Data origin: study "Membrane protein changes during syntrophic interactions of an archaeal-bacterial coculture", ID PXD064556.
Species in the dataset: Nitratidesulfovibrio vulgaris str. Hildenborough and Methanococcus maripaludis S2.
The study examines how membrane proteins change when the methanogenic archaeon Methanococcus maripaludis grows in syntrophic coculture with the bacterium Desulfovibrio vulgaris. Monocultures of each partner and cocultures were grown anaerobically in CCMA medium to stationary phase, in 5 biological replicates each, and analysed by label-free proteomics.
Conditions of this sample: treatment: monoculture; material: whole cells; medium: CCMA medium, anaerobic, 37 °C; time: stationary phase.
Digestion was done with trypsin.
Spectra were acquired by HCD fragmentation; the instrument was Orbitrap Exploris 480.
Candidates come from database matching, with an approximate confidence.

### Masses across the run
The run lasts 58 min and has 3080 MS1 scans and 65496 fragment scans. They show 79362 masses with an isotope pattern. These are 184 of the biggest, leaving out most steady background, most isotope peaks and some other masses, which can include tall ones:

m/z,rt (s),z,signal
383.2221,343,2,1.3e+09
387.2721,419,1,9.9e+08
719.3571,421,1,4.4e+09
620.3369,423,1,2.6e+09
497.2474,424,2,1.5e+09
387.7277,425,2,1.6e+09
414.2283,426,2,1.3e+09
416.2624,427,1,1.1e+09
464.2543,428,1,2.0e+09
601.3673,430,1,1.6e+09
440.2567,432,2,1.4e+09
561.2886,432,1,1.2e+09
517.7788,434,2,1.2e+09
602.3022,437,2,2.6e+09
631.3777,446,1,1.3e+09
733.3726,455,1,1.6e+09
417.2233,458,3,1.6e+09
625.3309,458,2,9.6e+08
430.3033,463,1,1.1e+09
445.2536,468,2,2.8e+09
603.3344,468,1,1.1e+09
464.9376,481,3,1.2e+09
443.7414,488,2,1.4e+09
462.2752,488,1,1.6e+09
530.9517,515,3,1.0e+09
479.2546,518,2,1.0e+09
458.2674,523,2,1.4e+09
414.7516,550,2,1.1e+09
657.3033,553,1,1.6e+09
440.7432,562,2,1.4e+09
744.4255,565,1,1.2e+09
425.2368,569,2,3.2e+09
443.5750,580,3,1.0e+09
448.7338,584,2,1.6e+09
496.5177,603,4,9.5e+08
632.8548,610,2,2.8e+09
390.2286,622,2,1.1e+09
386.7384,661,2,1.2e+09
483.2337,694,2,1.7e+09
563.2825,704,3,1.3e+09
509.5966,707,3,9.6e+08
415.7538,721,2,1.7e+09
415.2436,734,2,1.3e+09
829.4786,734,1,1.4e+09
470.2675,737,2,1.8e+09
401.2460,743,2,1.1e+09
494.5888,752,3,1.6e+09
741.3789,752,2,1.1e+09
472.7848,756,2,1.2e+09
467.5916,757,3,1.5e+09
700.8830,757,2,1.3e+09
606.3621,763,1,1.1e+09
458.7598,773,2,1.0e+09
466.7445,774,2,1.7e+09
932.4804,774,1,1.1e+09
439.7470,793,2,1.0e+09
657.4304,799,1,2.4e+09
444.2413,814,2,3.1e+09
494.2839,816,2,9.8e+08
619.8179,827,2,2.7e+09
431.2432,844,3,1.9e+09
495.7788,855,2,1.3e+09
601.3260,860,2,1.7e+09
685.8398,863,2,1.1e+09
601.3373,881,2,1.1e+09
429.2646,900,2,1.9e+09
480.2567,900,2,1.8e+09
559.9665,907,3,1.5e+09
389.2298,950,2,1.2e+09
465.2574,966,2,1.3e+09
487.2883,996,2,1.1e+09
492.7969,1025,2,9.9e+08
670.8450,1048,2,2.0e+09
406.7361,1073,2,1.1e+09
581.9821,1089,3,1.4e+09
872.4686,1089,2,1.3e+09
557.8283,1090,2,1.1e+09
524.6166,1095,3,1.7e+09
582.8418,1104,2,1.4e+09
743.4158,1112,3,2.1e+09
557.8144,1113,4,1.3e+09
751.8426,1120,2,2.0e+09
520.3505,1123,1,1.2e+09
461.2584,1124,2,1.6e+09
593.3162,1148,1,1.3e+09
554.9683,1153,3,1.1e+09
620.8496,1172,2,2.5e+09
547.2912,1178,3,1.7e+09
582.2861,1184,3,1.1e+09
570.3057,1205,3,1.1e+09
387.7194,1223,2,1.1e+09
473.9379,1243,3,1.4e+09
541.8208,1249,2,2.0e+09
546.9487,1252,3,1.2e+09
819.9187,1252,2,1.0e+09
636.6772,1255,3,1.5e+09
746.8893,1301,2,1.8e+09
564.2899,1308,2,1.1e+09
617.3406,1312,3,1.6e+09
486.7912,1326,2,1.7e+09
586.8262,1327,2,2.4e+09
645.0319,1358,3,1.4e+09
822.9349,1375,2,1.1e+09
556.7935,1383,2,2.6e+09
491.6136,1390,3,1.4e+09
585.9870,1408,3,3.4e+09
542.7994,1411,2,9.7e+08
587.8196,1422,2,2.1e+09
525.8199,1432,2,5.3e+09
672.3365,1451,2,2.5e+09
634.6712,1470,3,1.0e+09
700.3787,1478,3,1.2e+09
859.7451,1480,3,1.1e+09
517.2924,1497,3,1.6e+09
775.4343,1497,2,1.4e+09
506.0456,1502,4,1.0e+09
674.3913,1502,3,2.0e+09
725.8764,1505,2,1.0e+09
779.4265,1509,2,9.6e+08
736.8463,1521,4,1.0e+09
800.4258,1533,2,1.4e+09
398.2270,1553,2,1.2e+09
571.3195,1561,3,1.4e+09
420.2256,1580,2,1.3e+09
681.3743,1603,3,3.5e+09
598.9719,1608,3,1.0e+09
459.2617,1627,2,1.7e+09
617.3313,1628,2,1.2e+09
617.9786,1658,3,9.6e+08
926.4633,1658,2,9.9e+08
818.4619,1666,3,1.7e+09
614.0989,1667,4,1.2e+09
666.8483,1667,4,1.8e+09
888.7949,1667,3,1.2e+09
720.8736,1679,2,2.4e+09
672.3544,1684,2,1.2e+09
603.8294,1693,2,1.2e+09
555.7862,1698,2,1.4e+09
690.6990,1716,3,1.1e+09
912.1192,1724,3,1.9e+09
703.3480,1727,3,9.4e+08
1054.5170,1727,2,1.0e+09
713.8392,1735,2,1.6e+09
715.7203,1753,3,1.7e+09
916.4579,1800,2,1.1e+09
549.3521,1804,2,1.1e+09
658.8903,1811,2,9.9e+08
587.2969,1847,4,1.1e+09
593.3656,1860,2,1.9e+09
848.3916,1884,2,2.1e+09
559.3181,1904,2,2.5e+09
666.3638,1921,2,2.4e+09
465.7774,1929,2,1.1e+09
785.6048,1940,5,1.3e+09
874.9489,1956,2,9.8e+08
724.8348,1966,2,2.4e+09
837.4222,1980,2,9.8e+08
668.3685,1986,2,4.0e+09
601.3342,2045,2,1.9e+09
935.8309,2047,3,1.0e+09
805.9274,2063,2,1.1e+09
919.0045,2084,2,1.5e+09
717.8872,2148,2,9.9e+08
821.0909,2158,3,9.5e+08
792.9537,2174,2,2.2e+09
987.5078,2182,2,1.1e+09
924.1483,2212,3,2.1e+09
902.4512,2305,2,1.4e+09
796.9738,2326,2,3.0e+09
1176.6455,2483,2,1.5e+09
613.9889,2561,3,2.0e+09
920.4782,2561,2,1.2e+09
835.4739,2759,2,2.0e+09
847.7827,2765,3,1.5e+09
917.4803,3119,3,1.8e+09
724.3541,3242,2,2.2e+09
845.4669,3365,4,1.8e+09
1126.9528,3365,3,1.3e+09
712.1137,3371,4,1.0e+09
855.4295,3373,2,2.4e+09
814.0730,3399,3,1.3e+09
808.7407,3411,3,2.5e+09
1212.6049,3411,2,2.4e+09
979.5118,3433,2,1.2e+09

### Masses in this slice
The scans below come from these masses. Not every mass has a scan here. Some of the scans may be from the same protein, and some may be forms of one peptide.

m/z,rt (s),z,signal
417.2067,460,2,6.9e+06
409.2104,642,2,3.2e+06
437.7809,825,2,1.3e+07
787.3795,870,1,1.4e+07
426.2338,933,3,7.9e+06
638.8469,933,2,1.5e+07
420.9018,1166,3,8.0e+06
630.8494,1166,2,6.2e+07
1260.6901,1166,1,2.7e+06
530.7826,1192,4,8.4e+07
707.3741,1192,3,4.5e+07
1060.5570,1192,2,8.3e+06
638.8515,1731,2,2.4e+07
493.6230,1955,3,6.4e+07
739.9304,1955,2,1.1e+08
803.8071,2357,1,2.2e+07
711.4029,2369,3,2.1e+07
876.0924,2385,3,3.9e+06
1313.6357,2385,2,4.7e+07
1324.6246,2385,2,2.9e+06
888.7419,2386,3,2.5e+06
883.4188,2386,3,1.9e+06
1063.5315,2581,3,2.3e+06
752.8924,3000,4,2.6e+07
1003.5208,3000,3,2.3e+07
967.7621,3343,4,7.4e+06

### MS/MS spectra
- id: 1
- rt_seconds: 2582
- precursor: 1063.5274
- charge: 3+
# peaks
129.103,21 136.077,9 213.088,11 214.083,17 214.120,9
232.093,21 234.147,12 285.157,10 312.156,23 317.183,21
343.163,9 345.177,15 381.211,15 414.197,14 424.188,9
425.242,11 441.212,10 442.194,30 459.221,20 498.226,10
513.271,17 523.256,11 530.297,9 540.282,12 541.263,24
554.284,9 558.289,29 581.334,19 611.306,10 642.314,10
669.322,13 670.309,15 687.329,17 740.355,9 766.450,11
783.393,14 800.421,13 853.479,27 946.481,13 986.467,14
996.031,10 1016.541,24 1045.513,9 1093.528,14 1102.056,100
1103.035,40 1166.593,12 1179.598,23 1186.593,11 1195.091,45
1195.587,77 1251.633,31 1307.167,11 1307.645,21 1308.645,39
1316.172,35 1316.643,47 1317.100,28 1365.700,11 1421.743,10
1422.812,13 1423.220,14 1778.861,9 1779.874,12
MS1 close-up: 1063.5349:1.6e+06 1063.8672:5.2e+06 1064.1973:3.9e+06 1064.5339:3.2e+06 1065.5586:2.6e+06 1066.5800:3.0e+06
Identified fragments: 234.147 (y2); 381.211 (y3); 581.334 (y5); 766.450 (y7); 853.479 (y8); 1016.541 (y9); 1179.598 (y10); 1308.645 (y11); 1421.743 (y12); 1778.861 (y15); 946.481 (y16²⁺); 1102.056 (y19²⁺); 1166.593 (y20²⁺); 1195.091 (y21²⁺); 1251.633 (y22²⁺); 1365.700 (y24²⁺); 232.093 (b3); 345.177 (b4); 459.221 (b5); 558.289 (b6); 687.329 (b7); 800.421 (b8); 986.467 (b10); 129.103 (y1-H2O); 1093.528 (y19-NH3²⁺); 1307.645 (y23-NH3²⁺); 214.083 (b3-H2O); 441.212 (b5-H2O); 442.194 (b5-NH3); 540.282 (b6-H2O); 541.263 (b6-NH3); 669.322 (b7-H2O); 670.309 (b7-NH3); 783.393 (b8-NH3); 317.183 (a4); 530.297 (a6); 213.088 (internal PD); 214.120 (internal NV); 285.157 (internal GLN); 312.156 (internal PDV); 343.163 (internal NVE); 425.242 (internal PDVI); 554.284 (internal PDVIE); 136.077 (Imm-Y); 1195.587 (y21²⁺+i); 1779.874 (y15+i)
Likeliest peptide: SSGLNVELGEPDVIENNIEYYSGKSLFSK
ID confidence: 99%
Could also be: none found

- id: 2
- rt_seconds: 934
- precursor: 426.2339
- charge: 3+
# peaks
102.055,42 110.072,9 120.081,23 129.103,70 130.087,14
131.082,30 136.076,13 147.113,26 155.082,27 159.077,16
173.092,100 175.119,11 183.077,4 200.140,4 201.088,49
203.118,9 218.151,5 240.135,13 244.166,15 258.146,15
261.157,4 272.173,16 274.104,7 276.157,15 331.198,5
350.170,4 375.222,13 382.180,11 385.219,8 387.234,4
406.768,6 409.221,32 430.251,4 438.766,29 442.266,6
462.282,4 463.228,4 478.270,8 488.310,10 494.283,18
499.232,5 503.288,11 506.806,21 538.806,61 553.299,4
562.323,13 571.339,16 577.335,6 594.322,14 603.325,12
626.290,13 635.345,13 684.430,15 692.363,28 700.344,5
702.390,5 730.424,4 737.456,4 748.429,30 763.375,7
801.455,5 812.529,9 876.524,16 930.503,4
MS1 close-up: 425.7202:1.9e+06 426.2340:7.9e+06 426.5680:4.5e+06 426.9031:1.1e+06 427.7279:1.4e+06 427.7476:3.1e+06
Identified fragments: 147.113 (y1); 276.157 (y2); 375.222 (y3); 488.310 (y4); 635.345 (y5); 748.429 (y6); 876.524 (y7); 438.766 (y7²⁺); 503.288 (y8²⁺); 538.806 (y9²⁺); 603.325 (y10²⁺); 201.088 (b2); 129.103 (y1-H2O); 130.087 (y1-NH3); 258.146 (y2-H2O); 684.430 (y6-CH4SO); 730.424 (y6-H2O); 812.529 (y7-CH4SO); 406.768 (y7-CH4SO²⁺); 430.251 (y7-NH3²⁺); 494.283 (y8-H2O²⁺); 506.806 (y9-CH4SO²⁺); 594.322 (y10-H2O²⁺); 183.077 (b2-H2O); 173.092 (a2); 442.266 (internal AEKL); 102.055 (Imm-E)
Likeliest peptide: AEAEKLM[Oxidation]LVEK
ID confidence: 99%
Could also be: none found

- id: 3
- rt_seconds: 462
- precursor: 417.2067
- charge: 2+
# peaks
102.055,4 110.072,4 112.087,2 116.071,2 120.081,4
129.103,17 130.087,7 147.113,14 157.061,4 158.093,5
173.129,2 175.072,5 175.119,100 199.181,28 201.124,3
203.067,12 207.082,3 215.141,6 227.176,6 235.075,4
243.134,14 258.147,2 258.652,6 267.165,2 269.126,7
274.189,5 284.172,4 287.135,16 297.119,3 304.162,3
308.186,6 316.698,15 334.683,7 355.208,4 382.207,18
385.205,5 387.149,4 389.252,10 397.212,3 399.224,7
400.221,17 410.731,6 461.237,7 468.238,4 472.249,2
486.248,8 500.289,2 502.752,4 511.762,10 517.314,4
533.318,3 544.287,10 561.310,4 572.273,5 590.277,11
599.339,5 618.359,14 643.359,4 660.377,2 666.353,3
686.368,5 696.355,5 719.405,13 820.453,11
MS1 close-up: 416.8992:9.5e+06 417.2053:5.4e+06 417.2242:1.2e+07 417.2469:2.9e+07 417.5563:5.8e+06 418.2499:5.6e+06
Identified fragments: 147.113 (y1); 284.172 (y2); 355.208 (y3); 486.248 (y4); 599.339 (y5); 686.368 (y6); 235.075 (b2); 129.103 (y1-H2O); 130.087 (y1-NH3); 468.238 (y4-H2O); 334.683 (y6-H2O²⁺); 207.082 (a2); 385.205 (precursor-CH4SO²⁺); 110.072 (Imm-H)
Likeliest peptide: M[Oxidation]SIMAHK
ID confidence: 90%
Could also be: none found

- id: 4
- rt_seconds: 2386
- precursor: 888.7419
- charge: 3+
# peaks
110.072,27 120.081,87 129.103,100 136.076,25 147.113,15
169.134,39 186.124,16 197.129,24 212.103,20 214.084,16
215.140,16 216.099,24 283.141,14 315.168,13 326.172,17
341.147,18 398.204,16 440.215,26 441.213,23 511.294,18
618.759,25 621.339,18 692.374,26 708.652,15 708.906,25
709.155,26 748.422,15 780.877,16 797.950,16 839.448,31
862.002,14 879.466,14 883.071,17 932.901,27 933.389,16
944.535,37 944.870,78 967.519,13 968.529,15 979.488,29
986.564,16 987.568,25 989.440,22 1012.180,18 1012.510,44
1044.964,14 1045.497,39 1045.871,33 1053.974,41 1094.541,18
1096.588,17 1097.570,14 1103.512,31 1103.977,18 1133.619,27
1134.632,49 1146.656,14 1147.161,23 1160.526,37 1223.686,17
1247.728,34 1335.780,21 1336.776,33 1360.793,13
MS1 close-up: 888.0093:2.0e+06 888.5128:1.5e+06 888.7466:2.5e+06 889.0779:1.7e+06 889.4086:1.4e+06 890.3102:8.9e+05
Identified fragments: 147.113 (y1); 932.901 (y16²⁺); 989.440 (y17²⁺); 1053.974 (y18²⁺); 1103.512 (y19²⁺); 1160.526 (y20²⁺); 129.103 (y1-H2O); 186.124 (y2-H2O); 1044.964 (y18-H2O²⁺); 214.084 (b3-H2O); 441.213 (b5-H2O); 883.071 (precursor-NH3³⁺); 136.076 (Imm-Y)
Likeliest peptide: SSGLNVELGEPDVIENNIEYYSGK plus a calcium ion in place of two protons (+37.947 Da), site not determined
ID confidence: 40%
Could also be: other (prob. 60%)

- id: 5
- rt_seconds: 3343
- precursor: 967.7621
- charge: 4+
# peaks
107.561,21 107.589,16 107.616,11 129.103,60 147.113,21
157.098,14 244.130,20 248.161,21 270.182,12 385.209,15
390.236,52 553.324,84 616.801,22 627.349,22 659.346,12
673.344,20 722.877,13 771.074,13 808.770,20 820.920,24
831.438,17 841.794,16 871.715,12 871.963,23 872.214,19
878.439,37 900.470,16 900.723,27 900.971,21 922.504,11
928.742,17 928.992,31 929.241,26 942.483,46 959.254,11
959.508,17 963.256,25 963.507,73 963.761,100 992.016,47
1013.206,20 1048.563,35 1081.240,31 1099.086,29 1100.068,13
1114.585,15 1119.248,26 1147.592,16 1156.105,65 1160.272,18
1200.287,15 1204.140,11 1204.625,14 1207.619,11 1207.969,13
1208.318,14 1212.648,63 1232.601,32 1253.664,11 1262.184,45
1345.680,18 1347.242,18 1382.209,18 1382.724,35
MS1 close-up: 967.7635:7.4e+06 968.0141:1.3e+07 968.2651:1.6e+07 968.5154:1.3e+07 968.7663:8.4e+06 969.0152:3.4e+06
Identified fragments: 147.113 (y1); 248.161 (y2); 390.236 (y4); 553.324 (y10²⁺); 820.920 (y15²⁺); 878.439 (y16²⁺); 942.483 (y17²⁺); 992.016 (y18²⁺); 1048.563 (y19²⁺); 1099.086 (y20²⁺); 1156.105 (y21²⁺); 771.074 (y21³⁺); 1212.648 (y22²⁺); 808.770 (y22³⁺); 1262.184 (y23²⁺); 841.794 (y23³⁺); 1347.242 (y25²⁺); 1013.206 (y29³⁺); 1081.240 (y31³⁺); 1119.248 (y32³⁺); 1200.287 (y34³⁺); 900.470 (y34⁴⁺); 928.742 (y35⁴⁺); 157.098 (b2); 270.182 (b3); 385.209 (b4); 627.349 (b6); 831.438 (b8); 1232.601 (b13); 616.801 (b13²⁺); 1345.680 (b14); 673.344 (b14²⁺); 722.877 (b15²⁺); 1382.209 (b27²⁺); 1160.272 (b33³⁺); 1207.619 (b35³⁺); 244.130 (y5-H2O²⁺); 1147.592 (y21-NH3²⁺); 1204.140 (y22-NH3²⁺); 1253.664 (y23-NH3²⁺); 129.103 (a2); 963.256 (precursor-H2O⁴⁺); 963.507 (precursor-NH3⁴⁺); 900.723 (y34⁴⁺+i); 900.971 (y34⁴⁺+2i); 928.992 (y35⁴⁺+i); 929.241 (y35⁴⁺+2i); 963.761 (precursor-NH3⁴⁺+i)
Likeliest peptide: GVIDKNGFGSEAGIVLNTLVKDFGSEDARLFLDAATK
ID confidence: 99%
Could also be: none found

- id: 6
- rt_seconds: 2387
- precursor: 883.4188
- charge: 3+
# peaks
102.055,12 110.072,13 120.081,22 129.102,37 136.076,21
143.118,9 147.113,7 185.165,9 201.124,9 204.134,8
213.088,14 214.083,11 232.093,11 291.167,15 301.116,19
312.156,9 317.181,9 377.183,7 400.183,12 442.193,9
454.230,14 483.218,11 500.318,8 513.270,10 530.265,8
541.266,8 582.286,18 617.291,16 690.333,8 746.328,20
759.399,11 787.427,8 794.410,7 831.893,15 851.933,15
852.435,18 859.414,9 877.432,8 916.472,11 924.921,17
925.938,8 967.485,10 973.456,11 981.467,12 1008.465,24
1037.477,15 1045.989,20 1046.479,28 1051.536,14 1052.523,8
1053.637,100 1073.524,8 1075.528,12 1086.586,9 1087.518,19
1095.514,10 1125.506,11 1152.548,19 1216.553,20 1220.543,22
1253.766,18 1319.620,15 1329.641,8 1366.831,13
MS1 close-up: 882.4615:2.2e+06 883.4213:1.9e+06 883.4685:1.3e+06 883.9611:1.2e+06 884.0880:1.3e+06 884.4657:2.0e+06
Relative to scan 1, the neutral mass is about 540.33 Da lighter. Shared peaks include that scan's b3. Shifted by that mass, divided by the ion's charge: scan 1's y21²⁺ to 924.921 (y16²⁺ here), y22²⁺ to 981.467 (y17²⁺ here), y24²⁺ to 1095.514 (y19²⁺ here).
Identified fragments: 147.113 (y1); 204.134 (y2); 291.167 (y3); 454.230 (y4); 617.291 (y5); 746.328 (y6); 859.414 (y7); 973.456 (y8); 1087.518 (y9); 1216.553 (y10); 1329.641 (y11); 924.921 (y16²⁺); 981.467 (y17²⁺); 1045.989 (y18²⁺); 1095.514 (y19²⁺); 1152.548 (y20²⁺); 232.093 (b3); 1008.465 (b10); 1220.543 (b12); 1319.620 (b13); 129.102 (y1-H2O); 1037.477 (y18-NH3²⁺); 214.083 (b3-H2O); 442.193 (b5-NH3); 541.266 (b6-NH3); 312.156 (internal PDV); 102.055 (Imm-E); 136.076 (Imm-Y)
Likeliest peptide: SSGLNVELGEPDVIENNIEYYSGK with a sodium ion in place of a proton (+21.982 Da) (unlocalised)
ID confidence: 90%
Could also be: none found

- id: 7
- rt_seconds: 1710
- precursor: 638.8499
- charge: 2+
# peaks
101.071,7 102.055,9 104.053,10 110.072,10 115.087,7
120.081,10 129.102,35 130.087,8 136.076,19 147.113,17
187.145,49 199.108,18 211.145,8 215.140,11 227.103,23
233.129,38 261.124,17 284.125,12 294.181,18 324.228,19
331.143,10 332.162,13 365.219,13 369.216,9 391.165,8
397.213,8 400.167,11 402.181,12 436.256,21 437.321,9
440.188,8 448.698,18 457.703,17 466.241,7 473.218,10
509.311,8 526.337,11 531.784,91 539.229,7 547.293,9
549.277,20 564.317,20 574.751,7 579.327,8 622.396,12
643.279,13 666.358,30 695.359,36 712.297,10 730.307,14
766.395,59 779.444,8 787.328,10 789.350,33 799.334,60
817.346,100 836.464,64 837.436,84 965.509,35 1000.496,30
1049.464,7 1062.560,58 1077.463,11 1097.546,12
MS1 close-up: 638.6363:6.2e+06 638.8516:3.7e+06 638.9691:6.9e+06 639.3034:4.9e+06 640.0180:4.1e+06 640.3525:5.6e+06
Identified fragments: 466.241 (y3); 579.327 (y4); 666.358 (y5); 779.444 (y6); 836.464 (y7); 965.509 (y8); 1062.560 (y9); 531.784 (y9²⁺); 215.140 (b2); 294.181 (b3-H2O); 187.145 (a2); 284.125 (internal PEG); 397.213 (internal LPEG); 101.071 (Imm-Q); 102.055 (Imm-E); 136.076 (Imm-Y)
Likeliest peptide: TLPEGLSLQYR
ID confidence: 99%
Could also be: none found
Probably mixed in: NQRDESSPYAAMQAAFK (3+), giving 147.113 (y1); 365.219 (y3); 436.256 (y4); 564.317 (y5); 643.279 (b5); 695.359 (y6); 766.395 (y7); 817.346 (b7); 837.436 (y8); 1000.496 (y9); 1077.463 (b9); 1097.546 (y10)

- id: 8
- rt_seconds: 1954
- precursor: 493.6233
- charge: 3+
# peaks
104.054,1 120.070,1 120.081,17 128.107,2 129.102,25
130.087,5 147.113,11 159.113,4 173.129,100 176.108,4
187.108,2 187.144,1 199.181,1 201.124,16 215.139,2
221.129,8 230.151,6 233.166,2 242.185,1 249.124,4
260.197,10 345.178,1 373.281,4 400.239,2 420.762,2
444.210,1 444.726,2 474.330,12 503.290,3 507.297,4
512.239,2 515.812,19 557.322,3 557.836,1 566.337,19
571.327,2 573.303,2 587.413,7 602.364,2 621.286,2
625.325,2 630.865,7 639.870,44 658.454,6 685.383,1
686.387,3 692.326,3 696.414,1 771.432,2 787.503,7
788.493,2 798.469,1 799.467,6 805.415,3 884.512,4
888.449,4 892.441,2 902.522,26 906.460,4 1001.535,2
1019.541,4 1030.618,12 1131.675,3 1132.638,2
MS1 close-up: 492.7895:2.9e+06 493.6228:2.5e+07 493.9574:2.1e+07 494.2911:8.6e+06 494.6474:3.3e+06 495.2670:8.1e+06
Identified fragments: 147.113 (y1); 260.197 (y2); 373.281 (y3); 187.144 (y3²⁺); 474.330 (y4); 587.413 (y5); 658.454 (y6); 902.522 (y8); 1030.618 (y9); 515.812 (y9²⁺); 1131.675 (y10); 566.337 (y10²⁺); 639.870 (y11²⁺); 696.414 (y12²⁺); 201.124 (b2); 892.441 (b8); 129.102 (y1-H2O); 130.087 (y1-NH3); 242.185 (y2-H2O); 884.512 (y8-H2O); 507.297 (y9-NH3²⁺); 630.865 (y11-H2O²⁺); 173.129 (a2); 215.139 (internal LT); 221.129 (internal FT-CO); 230.151 (internal TK); 249.124 (internal FT); 345.178 (internal TKD); 444.210 (internal KDEA); 120.081 (Imm-F)
Likeliest peptide: SLFTKDEALTLLK
ID confidence: 99%
Could also be: none found

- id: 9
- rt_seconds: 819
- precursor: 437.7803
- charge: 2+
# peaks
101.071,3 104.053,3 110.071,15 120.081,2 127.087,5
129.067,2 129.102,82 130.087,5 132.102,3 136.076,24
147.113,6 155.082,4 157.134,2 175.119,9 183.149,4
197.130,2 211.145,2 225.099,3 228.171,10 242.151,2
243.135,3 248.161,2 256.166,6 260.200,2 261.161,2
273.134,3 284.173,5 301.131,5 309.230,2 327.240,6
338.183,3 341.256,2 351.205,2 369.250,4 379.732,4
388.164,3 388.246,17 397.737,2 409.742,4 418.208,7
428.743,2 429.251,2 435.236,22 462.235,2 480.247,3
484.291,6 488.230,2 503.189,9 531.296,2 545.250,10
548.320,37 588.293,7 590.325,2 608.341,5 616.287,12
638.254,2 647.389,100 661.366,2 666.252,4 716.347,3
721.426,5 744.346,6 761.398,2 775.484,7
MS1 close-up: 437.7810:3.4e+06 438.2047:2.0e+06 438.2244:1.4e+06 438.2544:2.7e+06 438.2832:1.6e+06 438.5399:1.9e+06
Identified fragments: 175.119 (y1); 338.183 (y2); 435.236 (y3); 548.320 (y4); 647.389 (y5); 775.484 (y6); 388.246 (y6²⁺); 228.171 (b2); 327.240 (b3); 418.208 (y3-NH3); 531.296 (y4-NH3); 379.732 (y6-NH3²⁺); 211.145 (b2-NH3); 309.230 (b3-H2O); 341.256 (internal KVL); 136.076 (Imm-Y)
Likeliest peptide: VKVLPYR
ID confidence: 99%
Could also be: none found
Probably mixed in: HYSDYYSHIK (3+), giving 147.113 (y1); 260.200 (y2); 301.131 (b2); 388.164 (b3); 484.291 (y4); 503.189 (b4); 666.252 (b5)

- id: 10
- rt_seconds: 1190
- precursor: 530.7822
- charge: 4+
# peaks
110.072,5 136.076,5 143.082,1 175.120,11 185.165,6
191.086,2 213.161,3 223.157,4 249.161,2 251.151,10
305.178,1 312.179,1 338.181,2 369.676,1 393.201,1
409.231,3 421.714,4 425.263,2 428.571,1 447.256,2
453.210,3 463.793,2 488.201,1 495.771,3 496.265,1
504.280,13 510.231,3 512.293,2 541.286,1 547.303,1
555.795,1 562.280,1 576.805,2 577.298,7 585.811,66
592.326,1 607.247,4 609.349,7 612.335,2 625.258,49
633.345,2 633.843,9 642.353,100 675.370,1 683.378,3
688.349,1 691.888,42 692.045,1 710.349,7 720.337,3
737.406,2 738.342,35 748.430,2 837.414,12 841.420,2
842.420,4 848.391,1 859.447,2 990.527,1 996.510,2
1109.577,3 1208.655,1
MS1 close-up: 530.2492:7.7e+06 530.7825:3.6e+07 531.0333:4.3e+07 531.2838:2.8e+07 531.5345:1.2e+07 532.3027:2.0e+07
Identified fragments: 175.120 (y1); 312.179 (y2); 425.263 (y3); 512.293 (y4); 609.349 (y5); 305.178 (y5²⁺); 737.406 (y6); 447.256 (y7²⁺); 504.280 (y8²⁺); 585.811 (y9²⁺); 642.353 (y10²⁺); 428.571 (y10³⁺); 691.888 (y11²⁺); 748.430 (y12²⁺); 251.151 (b2); 338.181 (b3); 453.210 (b4); 510.231 (b5); 625.258 (b6); 738.342 (b7); 369.676 (b7²⁺); 837.414 (b8); 592.326 (y5-NH3); 990.527 (y8-NH3); 495.771 (y8-NH3²⁺); 576.805 (y9-H2O²⁺); 577.298 (y9-NH3²⁺); 633.345 (y10-H2O²⁺); 633.843 (y10-NH3²⁺); 683.378 (y11-NH3²⁺); 607.247 (b6-H2O); 720.337 (b7-H2O); 223.157 (a2); 710.349 (a7); 185.165 (internal IV-CO); 213.161 (internal IV); 496.265 (internal NRQP); 547.303 (internal LYNR); 110.072 (Imm-H); 136.076 (Imm-Y)
Likeliest peptide: HLSDGDIVLYNRQPSLHR
ID confidence: 99%
Could also be: none found

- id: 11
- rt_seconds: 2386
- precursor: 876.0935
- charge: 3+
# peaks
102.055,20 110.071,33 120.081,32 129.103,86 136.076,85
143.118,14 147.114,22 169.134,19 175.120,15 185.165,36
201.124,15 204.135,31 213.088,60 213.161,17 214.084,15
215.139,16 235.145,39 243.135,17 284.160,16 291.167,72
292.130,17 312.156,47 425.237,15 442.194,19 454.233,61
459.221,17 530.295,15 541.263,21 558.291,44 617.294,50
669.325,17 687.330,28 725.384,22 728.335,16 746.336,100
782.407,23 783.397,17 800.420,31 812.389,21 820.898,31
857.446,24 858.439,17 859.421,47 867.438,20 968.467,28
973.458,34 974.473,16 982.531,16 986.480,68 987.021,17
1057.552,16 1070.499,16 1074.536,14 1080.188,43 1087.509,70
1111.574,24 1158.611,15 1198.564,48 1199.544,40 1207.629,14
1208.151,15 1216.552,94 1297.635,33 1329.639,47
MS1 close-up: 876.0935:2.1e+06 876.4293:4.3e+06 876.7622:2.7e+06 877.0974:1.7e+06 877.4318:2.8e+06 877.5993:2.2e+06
Against scan 6, the neutral mass is about 21.98 Da lighter. Shared peaks include that scan's y4, y5, y6, y7, y8, y9, y10 and y11. Shifted by that mass: scan 6's b10 to 986.480, b12 to 1198.564, b13 to 1297.635.
Identified fragments: 147.114 (y1); 204.135 (y2); 291.167 (y3); 454.233 (y4); 617.294 (y5); 746.336 (y6); 859.421 (y7); 973.458 (y8); 1087.509 (y9); 1216.552 (y10); 1329.639 (y11); 820.898 (y14²⁺); 459.221 (b5); 558.291 (b6); 687.330 (b7); 800.420 (b8); 857.446 (b9); 986.480 (b10); 1198.564 (b12); 1297.635 (b13); 129.103 (y1-H2O); 728.335 (y6-H2O); 812.389 (y14-NH3²⁺); 214.084 (b3-H2O); 442.194 (b5-NH3); 541.263 (b6-NH3); 669.325 (b7-H2O); 782.407 (b8-H2O); 783.397 (b8-NH3); 968.467 (b10-H2O); 530.295 (a6); 185.165 (internal VI-CO); 213.088 (internal PD); 213.161 (internal VI); 215.139 (internal EL-CO); 243.135 (internal EL); 312.156 (internal PDV); 102.055 (Imm-E); 136.076 (Imm-Y)
Likeliest peptide: SSGLNVELGEPDVIENNIEYYSGK
ID confidence: 99%
Could also be: none found

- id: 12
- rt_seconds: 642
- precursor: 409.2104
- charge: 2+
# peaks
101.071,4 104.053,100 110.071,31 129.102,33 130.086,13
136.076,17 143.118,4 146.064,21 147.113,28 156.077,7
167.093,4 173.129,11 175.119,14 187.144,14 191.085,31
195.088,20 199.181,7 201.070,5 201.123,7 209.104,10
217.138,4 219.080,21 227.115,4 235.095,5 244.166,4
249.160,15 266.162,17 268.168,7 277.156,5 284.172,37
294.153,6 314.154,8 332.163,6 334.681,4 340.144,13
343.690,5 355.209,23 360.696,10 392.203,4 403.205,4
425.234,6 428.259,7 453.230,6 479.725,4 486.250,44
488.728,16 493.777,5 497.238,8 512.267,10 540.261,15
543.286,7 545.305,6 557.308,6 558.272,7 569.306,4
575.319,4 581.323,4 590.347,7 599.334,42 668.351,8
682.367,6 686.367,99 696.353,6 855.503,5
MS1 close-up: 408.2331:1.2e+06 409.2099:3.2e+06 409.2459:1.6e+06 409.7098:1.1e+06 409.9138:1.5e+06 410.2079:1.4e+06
Relative to scan 3, this peptide measures about 15.99 Da lighter. The peaks in common include that scan's y1, y2, y3, y4, y5 and y6. Moved by the same mass: that scan's b2 to 219.080.
Identified fragments: 147.113 (y1); 284.172 (y2); 355.209 (y3); 486.250 (y4); 599.334 (y5); 686.367 (y6); 343.690 (y6²⁺); 219.080 (b2); 332.163 (b3); 129.102 (y1-H2O); 130.086 (y1-NH3); 266.162 (y2-H2O); 668.351 (y6-H2O); 334.681 (y6-H2O²⁺); 201.070 (b2-H2O); 314.154 (b3-H2O); 191.085 (a2); 173.129 (internal SI-CO); 201.123 (internal SI); 209.104 (internal AH); 340.144 (internal MAH); 403.205 (internal SIMA); 453.230 (internal IMAH); 104.053 (Imm-M); 110.071 (Imm-H)
Likeliest peptide: MSIMAHK
ID confidence: 99%
Could also be: none found

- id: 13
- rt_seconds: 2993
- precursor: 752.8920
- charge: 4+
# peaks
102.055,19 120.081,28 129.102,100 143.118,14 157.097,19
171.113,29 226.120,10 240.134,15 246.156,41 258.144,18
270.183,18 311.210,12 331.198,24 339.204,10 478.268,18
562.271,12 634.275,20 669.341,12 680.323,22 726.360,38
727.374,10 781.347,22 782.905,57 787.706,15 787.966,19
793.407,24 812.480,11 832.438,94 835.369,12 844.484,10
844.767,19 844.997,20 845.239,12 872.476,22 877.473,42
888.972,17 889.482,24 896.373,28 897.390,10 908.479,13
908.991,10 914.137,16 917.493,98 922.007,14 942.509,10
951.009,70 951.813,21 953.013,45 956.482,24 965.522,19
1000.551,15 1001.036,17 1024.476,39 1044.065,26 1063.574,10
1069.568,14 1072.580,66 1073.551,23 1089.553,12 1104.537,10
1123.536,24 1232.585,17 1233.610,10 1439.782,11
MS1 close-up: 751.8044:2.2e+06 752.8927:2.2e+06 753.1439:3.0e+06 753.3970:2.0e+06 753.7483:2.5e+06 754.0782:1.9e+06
Compared with scan 5, this peptide measures about 859.48 Da lighter. Recurring here: that scan's b2, b3 and b13. Moved by the same mass, divided by the ion's charge: that scan's y18²⁺ to 562.271 (y10²⁺ here), y20²⁺ to 669.341 (y12²⁺ here), y21²⁺ to 726.360 (y13²⁺ here), y22²⁺ to 782.905 (y14²⁺ here), y23²⁺ to 832.438 (y15²⁺ here).
Identified fragments: 246.156 (y2); 634.275 (y6); 781.347 (y7); 896.373 (y8); 1024.476 (y9); 1123.536 (y10); 562.271 (y10²⁺); 669.341 (y12²⁺); 726.360 (y13²⁺); 782.905 (y14²⁺); 832.438 (y15²⁺); 888.972 (y16²⁺); 917.493 (y17²⁺); 953.013 (y18²⁺); 1089.553 (y21²⁺); 157.097 (b2); 270.183 (b3); 1104.537 (b11); 1232.585 (b13); 908.479 (y17-H2O²⁺); 908.991 (y17-NH3²⁺); 129.102 (a2); 102.055 (Imm-E); 120.081 (Imm-F); 889.482 (y16²⁺+i)
Likeliest peptide: GVIDKNGFGSEAGIVLNTLVKDFGSEDAR
ID confidence: 99%
Could also be: none found
Probably mixed in: IGSVFSQVIEKLYLSDFPSK (3+), giving 171.113 (b2); 258.144 (b3); 331.198 (y3); 478.268 (y4); 680.323 (y6); 793.407 (y7); 1439.782 (y12)

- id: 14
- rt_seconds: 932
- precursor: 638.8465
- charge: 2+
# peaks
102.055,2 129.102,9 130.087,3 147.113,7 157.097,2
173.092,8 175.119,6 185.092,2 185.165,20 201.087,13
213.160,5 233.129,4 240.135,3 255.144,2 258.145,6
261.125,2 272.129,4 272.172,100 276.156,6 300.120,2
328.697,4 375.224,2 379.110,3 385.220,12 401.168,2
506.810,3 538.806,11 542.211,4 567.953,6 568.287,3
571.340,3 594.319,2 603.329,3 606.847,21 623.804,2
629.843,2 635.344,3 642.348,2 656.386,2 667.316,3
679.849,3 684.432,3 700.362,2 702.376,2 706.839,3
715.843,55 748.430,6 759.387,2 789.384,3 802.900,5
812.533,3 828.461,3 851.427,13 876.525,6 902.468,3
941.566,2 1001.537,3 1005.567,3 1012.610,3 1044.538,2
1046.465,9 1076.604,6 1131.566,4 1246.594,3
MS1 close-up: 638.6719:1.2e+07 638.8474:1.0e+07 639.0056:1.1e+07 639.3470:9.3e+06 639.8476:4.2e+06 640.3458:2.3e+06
Same neutral mass as scan 2, in a different charge state and at about the same time. Shared peaks include scan 2's y1, y2, y3, y5, y6, y7, y9²⁺ and y10²⁺.
Identified fragments: 147.113 (y1); 276.156 (y2); 375.224 (y3); 635.344 (y5); 748.430 (y6); 876.525 (y7); 1005.567 (y8); 1076.604 (y9); 538.806 (y9²⁺); 603.329 (y10²⁺); 201.087 (b2); 401.168 (b4); 642.348 (b6); 789.384 (b7); 902.468 (b8); 1001.537 (b9); 129.102 (y1-H2O); 130.087 (y1-NH3); 258.145 (y2-H2O); 684.432 (y6-CH4SO); 941.566 (y8-CH4SO); 1012.610 (y9-CH4SO); 506.810 (y9-CH4SO²⁺); 594.319 (y10-H2O²⁺); 173.092 (a2); 606.847 (precursor-CH4SO²⁺); 629.843 (precursor-H2O²⁺); 102.055 (Imm-E)
Likeliest peptide: AEAEKLM[Oxidation]LVEK
ID confidence: 99%
Could also be: none found

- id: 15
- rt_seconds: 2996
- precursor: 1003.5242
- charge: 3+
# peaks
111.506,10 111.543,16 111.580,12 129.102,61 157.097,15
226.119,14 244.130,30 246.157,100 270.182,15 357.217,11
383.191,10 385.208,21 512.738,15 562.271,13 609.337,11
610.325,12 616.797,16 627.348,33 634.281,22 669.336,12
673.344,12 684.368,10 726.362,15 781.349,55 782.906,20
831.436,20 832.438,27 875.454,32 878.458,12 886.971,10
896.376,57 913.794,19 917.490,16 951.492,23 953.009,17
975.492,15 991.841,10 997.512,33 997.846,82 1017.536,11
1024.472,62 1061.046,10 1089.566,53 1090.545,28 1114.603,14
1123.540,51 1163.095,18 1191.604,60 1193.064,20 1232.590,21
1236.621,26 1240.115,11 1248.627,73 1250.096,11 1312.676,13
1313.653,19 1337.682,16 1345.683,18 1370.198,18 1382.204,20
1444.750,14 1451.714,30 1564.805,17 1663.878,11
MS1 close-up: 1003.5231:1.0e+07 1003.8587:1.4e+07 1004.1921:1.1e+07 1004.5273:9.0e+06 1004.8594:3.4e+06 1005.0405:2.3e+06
The same neutral mass as scan 13, in a different charge state and at about the same time. Shared peaks include scan 13's y10²⁺, y12²⁺, y13²⁺, y14²⁺, y15²⁺, y17²⁺, y18²⁺ and y21²⁺.
Identified fragments: 246.157 (y2); 634.281 (y6); 781.349 (y7); 896.376 (y8); 1024.472 (y9); 512.738 (y9²⁺); 1123.540 (y10); 562.271 (y10²⁺); 1236.621 (y11); 1337.682 (y12); 669.336 (y12²⁺); 1451.714 (y13); 726.362 (y13²⁺); 1564.805 (y14); 782.906 (y14²⁺); 1663.878 (y15); 832.438 (y15²⁺); 917.490 (y17²⁺); 953.009 (y18²⁺); 1017.536 (y19²⁺); 1061.046 (y20²⁺); 1089.566 (y21²⁺); 1163.095 (y22²⁺); 1191.604 (y23²⁺); 1248.627 (y24²⁺); 1312.676 (y25²⁺); 1370.198 (y26²⁺); 913.794 (y26³⁺); 951.492 (y27³⁺); 157.097 (b2); 270.182 (b3); 385.208 (b4); 627.348 (b6); 684.368 (b7); 831.436 (b8); 975.492 (b10); 1232.590 (b13); 616.797 (b13²⁺); 1345.683 (b14); 673.344 (b14²⁺); 1444.750 (b15); 886.971 (b18²⁺); 1114.603 (b22²⁺); 1382.204 (b27²⁺); 1240.115 (y24-NH3²⁺); 609.337 (b6-H2O); 610.325 (b6-NH3); 878.458 (b18-NH3²⁺); 129.102 (a2); 357.217 (a4); 997.512 (precursor-H2O³⁺); 997.846 (precursor-NH3³⁺); 244.130 (internal DK)
Likeliest peptide: GVIDKNGFGSEAGIVLNTLVKDFGSEDAR
ID confidence: 99%
Could also be: none found

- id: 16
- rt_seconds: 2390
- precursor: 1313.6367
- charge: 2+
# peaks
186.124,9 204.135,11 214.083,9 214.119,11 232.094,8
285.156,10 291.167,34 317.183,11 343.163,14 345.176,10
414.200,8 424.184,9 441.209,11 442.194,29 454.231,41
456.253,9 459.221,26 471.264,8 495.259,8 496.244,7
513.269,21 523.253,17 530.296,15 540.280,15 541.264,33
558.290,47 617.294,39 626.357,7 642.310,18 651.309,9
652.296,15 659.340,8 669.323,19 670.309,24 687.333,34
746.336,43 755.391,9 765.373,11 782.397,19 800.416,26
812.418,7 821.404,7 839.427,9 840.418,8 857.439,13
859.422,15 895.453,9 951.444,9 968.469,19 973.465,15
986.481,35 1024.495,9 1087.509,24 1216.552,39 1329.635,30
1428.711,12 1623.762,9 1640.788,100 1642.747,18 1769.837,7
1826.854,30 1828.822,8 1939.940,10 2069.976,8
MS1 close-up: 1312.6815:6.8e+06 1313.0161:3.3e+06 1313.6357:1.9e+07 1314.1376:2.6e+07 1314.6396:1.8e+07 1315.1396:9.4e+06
The same neutral mass as scan 11, at another charge and at about the same time. Shared peaks include scan 11's y4, y5, y6, y7, y8, y9, y10 and y11.
Identified fragments: 204.135 (y2); 291.167 (y3); 454.231 (y4); 617.294 (y5); 746.336 (y6); 859.422 (y7); 973.465 (y8); 1087.509 (y9); 1216.552 (y10); 1329.635 (y11); 1428.711 (y12); 1640.788 (y14); 1769.837 (y15); 1826.854 (y16); 1939.940 (y17); 232.094 (b3); 345.176 (b4); 459.221 (b5); 558.290 (b6); 687.333 (b7); 800.416 (b8); 857.439 (b9); 986.481 (b10); 186.124 (y2-H2O); 1623.762 (y14-NH3); 214.083 (b3-H2O); 441.209 (b5-H2O); 442.194 (b5-NH3); 540.280 (b6-H2O); 541.264 (b6-NH3); 669.323 (b7-H2O); 670.309 (b7-NH3); 839.427 (b9-H2O); 840.418 (b9-NH3); 968.469 (b10-H2O); 317.183 (a4); 530.296 (a6); 659.340 (a7); 214.119 (internal NV); 285.156 (internal GLN); 343.163 (internal NVE)
Likeliest peptide: SSGLNVELGEPDVIENNIEYYSGK
ID confidence: 99%
Could also be: none found

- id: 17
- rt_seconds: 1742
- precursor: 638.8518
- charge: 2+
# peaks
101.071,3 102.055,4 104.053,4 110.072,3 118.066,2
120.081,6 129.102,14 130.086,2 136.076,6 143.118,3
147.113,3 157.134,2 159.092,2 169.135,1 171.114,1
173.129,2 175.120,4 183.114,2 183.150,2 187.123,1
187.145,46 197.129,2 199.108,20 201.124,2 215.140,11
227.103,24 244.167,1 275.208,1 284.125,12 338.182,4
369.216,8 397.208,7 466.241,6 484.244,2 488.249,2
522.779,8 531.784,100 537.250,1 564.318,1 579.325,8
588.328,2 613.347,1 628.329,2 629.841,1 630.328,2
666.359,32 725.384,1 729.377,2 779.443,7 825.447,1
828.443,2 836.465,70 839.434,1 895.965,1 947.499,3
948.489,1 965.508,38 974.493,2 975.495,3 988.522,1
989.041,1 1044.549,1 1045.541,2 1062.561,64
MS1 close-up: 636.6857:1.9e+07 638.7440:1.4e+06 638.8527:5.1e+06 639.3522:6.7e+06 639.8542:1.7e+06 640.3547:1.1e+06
The same precursor as scan 7. Shared peaks include scan 7's y3, y4, y5, y6, y7, y8, y9 and y9²⁺.
Identified fragments: 175.120 (y1); 338.182 (y2); 466.241 (y3); 579.325 (y4); 666.359 (y5); 779.443 (y6); 836.465 (y7); 965.508 (y8); 1062.561 (y9); 531.784 (y9²⁺); 588.328 (y10²⁺); 215.140 (b2); 947.499 (y8-H2O); 948.489 (y8-NH3); 1044.549 (y9-H2O); 1045.541 (y9-NH3); 522.779 (y9-H2O²⁺); 197.129 (b2-H2O); 187.145 (a2); 629.841 (precursor-H2O²⁺); 143.118 (internal GL-CO); 171.114 (internal GL); 173.129 (internal LS-CO); 183.114 (internal LS-H2O); 199.108 (internal PE-CO); 201.124 (internal LS); 227.103 (internal PE); 284.125 (internal PEG); 397.208 (internal LPEG); 484.244 (internal PEGLS); 101.071 (Imm-Q); 102.055 (Imm-E); 136.076 (Imm-Y)
Likeliest peptide: TLPEGLSLQYR
ID confidence: 99%
Could also be: none found

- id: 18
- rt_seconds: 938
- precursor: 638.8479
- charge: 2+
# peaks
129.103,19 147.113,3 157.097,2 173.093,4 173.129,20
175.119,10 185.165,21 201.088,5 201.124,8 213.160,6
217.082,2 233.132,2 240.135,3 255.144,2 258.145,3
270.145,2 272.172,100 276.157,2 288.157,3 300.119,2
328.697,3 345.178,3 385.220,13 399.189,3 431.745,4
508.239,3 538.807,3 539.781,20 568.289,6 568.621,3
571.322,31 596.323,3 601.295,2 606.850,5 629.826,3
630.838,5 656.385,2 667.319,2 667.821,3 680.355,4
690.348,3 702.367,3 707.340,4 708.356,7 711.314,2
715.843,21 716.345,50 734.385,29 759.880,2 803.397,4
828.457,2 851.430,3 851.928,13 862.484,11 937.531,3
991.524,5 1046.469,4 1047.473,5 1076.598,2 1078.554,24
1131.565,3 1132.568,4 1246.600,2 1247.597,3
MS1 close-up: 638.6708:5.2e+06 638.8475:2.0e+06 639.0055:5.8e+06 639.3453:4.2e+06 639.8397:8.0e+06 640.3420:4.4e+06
The same neutral mass as scan 2, at another charge and at about the same time. The peaks in common include scan 2's b2, y1, y2 and y9²⁺.
Identified fragments: 147.113 (y1); 276.157 (y2); 1076.598 (y9); 538.807 (y9²⁺); 201.088 (b2); 129.103 (y1-H2O); 258.145 (y2-H2O); 173.093 (a2); 606.850 (precursor-CH4SO²⁺)
Likeliest peptide: AEAEKLM[Oxidation]LVEK
ID confidence: 90%
Could also be: none found
Probably mixed in: SISEKYPLGER (2+), giving 175.119 (y1); 201.124 (b2); 288.157 (b3); 571.322 (y5); 708.356 (b6); 734.385 (y6); 862.484 (y7); 991.524 (y8); 1078.554 (y9)

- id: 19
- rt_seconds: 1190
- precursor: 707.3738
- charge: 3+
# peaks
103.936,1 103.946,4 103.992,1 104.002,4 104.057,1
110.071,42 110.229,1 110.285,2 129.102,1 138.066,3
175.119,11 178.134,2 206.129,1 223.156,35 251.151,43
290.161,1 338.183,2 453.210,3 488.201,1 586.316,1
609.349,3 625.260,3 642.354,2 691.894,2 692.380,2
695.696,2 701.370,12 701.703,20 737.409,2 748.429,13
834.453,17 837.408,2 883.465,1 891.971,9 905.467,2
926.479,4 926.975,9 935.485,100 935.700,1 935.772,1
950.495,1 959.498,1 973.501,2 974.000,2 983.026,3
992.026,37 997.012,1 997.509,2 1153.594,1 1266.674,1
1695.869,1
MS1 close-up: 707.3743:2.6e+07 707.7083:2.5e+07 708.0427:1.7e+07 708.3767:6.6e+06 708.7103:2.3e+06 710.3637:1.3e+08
Same neutral mass as scan 10, in a different charge state and at about the same time. The peaks in common include that scan's b6, b8, y1, y5, y6, y10²⁺, y11²⁺ and y12²⁺.
Identified fragments: 175.119 (y1); 609.349 (y5); 737.409 (y6); 642.354 (y10²⁺); 691.894 (y11²⁺); 748.429 (y12²⁺); 834.453 (y14²⁺); 891.971 (y15²⁺); 935.485 (y16²⁺); 992.026 (y17²⁺); 251.151 (b2); 338.183 (b3); 453.210 (b4); 625.260 (b6); 837.408 (b8); 950.495 (b9); 973.501 (b17²⁺); 1153.594 (y9-NH3); 1266.674 (y10-NH3); 926.479 (y16-H2O²⁺); 926.975 (y16-NH3²⁺); 983.026 (y17-H2O²⁺); 223.156 (a2); 701.370 (precursor-H2O³⁺); 701.703 (precursor-NH3³⁺); 110.071 (Imm-H); 974.000 (b17²⁺+i)
Likeliest peptide: HLSDGDIVLYNRQPSLHR
ID confidence: 99%
Could also be: none found

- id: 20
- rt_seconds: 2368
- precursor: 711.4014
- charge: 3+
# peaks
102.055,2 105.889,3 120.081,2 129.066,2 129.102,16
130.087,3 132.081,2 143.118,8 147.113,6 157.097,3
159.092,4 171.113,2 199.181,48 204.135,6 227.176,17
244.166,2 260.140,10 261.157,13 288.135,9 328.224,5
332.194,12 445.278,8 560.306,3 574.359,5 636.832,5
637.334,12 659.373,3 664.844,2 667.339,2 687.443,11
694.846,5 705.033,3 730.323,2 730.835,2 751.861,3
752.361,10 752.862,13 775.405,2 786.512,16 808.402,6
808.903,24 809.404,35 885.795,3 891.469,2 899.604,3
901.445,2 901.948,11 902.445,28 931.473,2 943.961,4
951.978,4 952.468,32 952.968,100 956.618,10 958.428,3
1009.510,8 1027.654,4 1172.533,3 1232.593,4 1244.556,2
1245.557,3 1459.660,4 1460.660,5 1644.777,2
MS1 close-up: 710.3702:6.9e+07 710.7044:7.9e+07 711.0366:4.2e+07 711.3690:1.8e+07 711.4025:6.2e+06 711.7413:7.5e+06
Identified fragments: 147.113 (y1); 574.359 (y5); 687.443 (y6); 786.512 (y7); 899.604 (y8); 956.618 (y9); 1027.654 (y10); 157.097 (b2); 1232.593 (b13); 130.087 (y1-NH3); 667.339 (b7-NH3); 129.102 (a2); 102.055 (Imm-E); 120.081 (Imm-F)
Likeliest peptide: GVIDKNGFGSEAGIVLNTLVK via the M+1 peak
ID confidence: 90%
Could also be: none found

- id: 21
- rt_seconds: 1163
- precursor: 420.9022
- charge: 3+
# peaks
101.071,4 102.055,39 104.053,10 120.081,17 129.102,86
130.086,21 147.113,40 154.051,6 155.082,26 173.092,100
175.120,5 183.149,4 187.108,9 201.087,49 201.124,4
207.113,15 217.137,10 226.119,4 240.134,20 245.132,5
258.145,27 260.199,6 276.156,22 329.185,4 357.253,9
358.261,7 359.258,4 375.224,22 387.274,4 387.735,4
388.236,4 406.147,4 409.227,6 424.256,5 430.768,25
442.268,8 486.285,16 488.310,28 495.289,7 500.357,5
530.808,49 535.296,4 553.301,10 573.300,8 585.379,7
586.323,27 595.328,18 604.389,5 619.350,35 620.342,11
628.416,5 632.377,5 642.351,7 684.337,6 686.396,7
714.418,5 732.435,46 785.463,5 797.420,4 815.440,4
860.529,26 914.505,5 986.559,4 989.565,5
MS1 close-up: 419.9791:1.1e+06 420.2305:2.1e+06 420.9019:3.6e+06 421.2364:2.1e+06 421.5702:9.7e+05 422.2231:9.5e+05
Relative to scan 14, this peptide measures about 15.99 Da lighter. Recurring here: scan 14's b2, b6, y1, y2 and y3. Shifted by that mass, divided by the ion's charge: that scan's y5 to 619.350, y6 to 732.435, y7 to 860.529, y8 to 989.565, y9²⁺ to 530.808.
Identified fragments: 147.113 (y1); 276.156 (y2); 375.224 (y3); 488.310 (y4); 619.350 (y5); 732.435 (y6); 860.529 (y7); 430.768 (y7²⁺); 989.565 (y8); 495.289 (y8²⁺); 530.808 (y9²⁺); 595.328 (y10²⁺); 201.087 (b2); 642.351 (b6); 129.102 (y1-H2O); 130.086 (y1-NH3); 258.145 (y2-H2O); 714.418 (y6-H2O); 486.285 (y8-H2O²⁺); 586.323 (y10-H2O²⁺); 173.092 (a2); 217.137 (internal LM-CO); 245.132 (internal LM); 329.185 (internal AEK); 442.268 (internal AEKL); 102.055 (Imm-E); 104.053 (Imm-M)
Likeliest peptide: AEAEKLMLVEK
ID confidence: 99%
Could also be: none found

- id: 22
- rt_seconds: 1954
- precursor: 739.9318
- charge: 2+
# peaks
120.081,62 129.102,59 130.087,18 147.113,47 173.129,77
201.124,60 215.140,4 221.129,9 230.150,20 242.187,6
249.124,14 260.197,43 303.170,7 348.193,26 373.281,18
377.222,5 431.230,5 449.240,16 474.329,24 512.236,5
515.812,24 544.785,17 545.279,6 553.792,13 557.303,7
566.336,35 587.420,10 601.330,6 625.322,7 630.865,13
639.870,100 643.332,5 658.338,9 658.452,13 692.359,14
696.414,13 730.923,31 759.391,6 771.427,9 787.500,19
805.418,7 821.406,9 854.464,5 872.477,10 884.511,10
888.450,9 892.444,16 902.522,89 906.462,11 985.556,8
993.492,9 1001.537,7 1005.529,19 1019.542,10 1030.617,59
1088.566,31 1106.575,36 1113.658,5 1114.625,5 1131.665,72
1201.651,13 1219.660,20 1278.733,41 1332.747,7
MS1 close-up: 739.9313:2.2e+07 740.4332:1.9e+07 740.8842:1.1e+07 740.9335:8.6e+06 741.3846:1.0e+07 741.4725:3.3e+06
Same neutral mass as scan 8, in a different charge state and at about the same time. The peaks in common include scan 8's y6, y8, y9, y9²⁺, y10, y10²⁺, y11²⁺ and y12²⁺.
Identified fragments: 147.113 (y1); 260.197 (y2); 373.281 (y3); 474.329 (y4); 587.420 (y5); 658.452 (y6); 787.500 (y7); 902.522 (y8); 1030.617 (y9); 515.812 (y9²⁺); 1131.665 (y10); 566.336 (y10²⁺); 1278.733 (y11); 639.870 (y11²⁺); 696.414 (y12²⁺); 201.124 (b2); 348.193 (b3); 449.240 (b4); 692.359 (b6); 821.406 (b7); 892.444 (b8); 1005.529 (b9); 1106.575 (b10); 553.792 (b10²⁺); 1219.660 (b11); 1332.747 (b12); 129.102 (y1-H2O); 130.087 (y1-NH3); 242.187 (y2-H2O); 884.511 (y8-H2O); 1113.658 (y10-H2O); 630.865 (y11-H2O²⁺); 431.230 (b4-H2O); 1088.566 (b10-H2O); 544.785 (b10-H2O²⁺); 545.279 (b10-NH3²⁺); 1201.651 (b11-H2O); 601.330 (b11-H2O²⁺); 173.129 (a2); 730.923 (precursor-H2O²⁺); 215.140 (internal LT); 221.129 (internal FT-CO); 230.150 (internal TK); 249.124 (internal FT); 377.222 (internal FTK); 120.081 (Imm-F)
Likeliest peptide: SLFTKDEALTLLK
ID confidence: 99%
Could also be: none found

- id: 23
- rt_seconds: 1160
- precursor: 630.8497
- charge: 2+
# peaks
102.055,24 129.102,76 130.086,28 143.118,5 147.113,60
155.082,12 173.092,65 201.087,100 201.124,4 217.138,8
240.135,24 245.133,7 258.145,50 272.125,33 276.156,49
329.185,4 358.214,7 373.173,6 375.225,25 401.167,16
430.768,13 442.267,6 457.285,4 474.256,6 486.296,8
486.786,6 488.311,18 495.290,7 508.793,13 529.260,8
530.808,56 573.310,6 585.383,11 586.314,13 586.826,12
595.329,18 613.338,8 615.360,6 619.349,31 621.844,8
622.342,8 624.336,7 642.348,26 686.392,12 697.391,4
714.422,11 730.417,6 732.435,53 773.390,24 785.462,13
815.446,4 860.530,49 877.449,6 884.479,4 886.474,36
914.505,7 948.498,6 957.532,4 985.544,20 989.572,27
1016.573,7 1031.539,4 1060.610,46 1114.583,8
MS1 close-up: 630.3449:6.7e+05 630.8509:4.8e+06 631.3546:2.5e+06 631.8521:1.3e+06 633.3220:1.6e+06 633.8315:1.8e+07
The same neutral mass as scan 21, at another charge and at about the same time. The peaks in common include scan 21's y5, y6, y7, y7²⁺, y8, y8²⁺, y9²⁺ and y10²⁺.
Identified fragments: 147.113 (y1); 276.156 (y2); 375.225 (y3); 488.311 (y4); 619.349 (y5); 732.435 (y6); 860.530 (y7); 430.768 (y7²⁺); 989.572 (y8); 495.290 (y8²⁺); 1060.610 (y9); 530.808 (y9²⁺); 595.329 (y10²⁺); 201.087 (b2); 272.125 (b3); 401.167 (b4); 529.260 (b5); 642.348 (b6); 773.390 (b7); 886.474 (b8); 985.544 (b9); 1114.583 (b10); 129.102 (y1-H2O); 130.086 (y1-NH3); 258.145 (y2-H2O); 714.422 (y6-H2O); 624.336 (b6-H2O); 173.092 (a2); 373.173 (a4); 621.844 (precursor-H2O²⁺); 217.138 (internal LM-CO); 245.133 (internal LM); 329.185 (internal AEK); 358.214 (internal LML); 442.267 (internal AEKL); 457.285 (internal LMLV); 102.055 (Imm-E); 622.342 (precursor-H2O²⁺+i)
Likeliest peptide: AEAEKLMLVEK
ID confidence: 99%
Could also be: none found

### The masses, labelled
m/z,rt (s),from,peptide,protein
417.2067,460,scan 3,M[Oxidation]SIMAHK,rpoA1
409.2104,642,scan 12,MSIMAHK,rpoA1
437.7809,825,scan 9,VKVLPYR,rpoA1
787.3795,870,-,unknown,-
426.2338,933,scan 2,AEAEKLM[Oxidation]LVEK,rpoA1
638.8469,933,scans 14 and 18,AEAEKLM[Oxidation]LVEK,rpoA1
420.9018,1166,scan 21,AEAEKLMLVEK,rpoA1
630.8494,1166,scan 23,AEAEKLMLVEK,rpoA1
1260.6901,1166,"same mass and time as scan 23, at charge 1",AEAEKLMLVEK,rpoA1
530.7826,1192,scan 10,HLSDGDIVLYNRQPSLHR,rpoA1
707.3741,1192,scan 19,HLSDGDIVLYNRQPSLHR,rpoA1
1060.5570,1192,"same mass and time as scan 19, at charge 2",HLSDGDIVLYNRQPSLHR,rpoA1
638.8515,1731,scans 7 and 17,TLPEGLSLQYR,rpoA1
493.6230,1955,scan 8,SLFTKDEALTLLK,rpoA1
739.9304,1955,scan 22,SLFTKDEALTLLK,rpoA1
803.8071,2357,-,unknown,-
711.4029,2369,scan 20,GVIDKNGFGSEAGIVLNTLVK via the M+1 peak,rpoA1
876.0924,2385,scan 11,SSGLNVELGEPDVIENNIEYYSGK,rpoA1
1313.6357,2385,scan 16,SSGLNVELGEPDVIENNIEYYSGK,rpoA1
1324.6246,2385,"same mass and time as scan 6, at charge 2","SSGLNVELGEPDVIENNIEYYSGK and a sodium ion in place of a proton (+21.982 Da), position not fixed by the fragments",rpoA1
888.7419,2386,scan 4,"SSGLNVELGEPDVIENNIEYYSGK and a calcium ion in place of two protons (+37.947 Da), position not fixed by the fragments (only a guess)","rpoA1, if the peptide is right"
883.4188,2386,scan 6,SSGLNVELGEPDVIENNIEYYSGK with a sodium ion in place of a proton (+21.982 Da); the site is not settled,rpoA1
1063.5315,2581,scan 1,SSGLNVELGEPDVIENNIEYYSGKSLFSK,rpoA1
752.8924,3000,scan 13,GVIDKNGFGSEAGIVLNTLVKDFGSEDAR,rpoA1
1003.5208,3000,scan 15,GVIDKNGFGSEAGIVLNTLVKDFGSEDAR,rpoA1
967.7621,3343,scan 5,GVIDKNGFGSEAGIVLNTLVKDFGSEDARLFLDAATK,rpoA1

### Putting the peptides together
- Scans 1, 2, 3, 5, 6, 7, 8, 9, 10, 11, 12, 13, 14, 15, 16, 17, 18, 19, 20, 21, 22 and 23: 11 peptides of DNA-directed RNA polymerase subunit Rpo1N (rpoA1, Q6LXI8). These scans cover residues 420-451, 484-494, 522-574 and 605-641 of its 889 residues. Scan 4 may belong here too.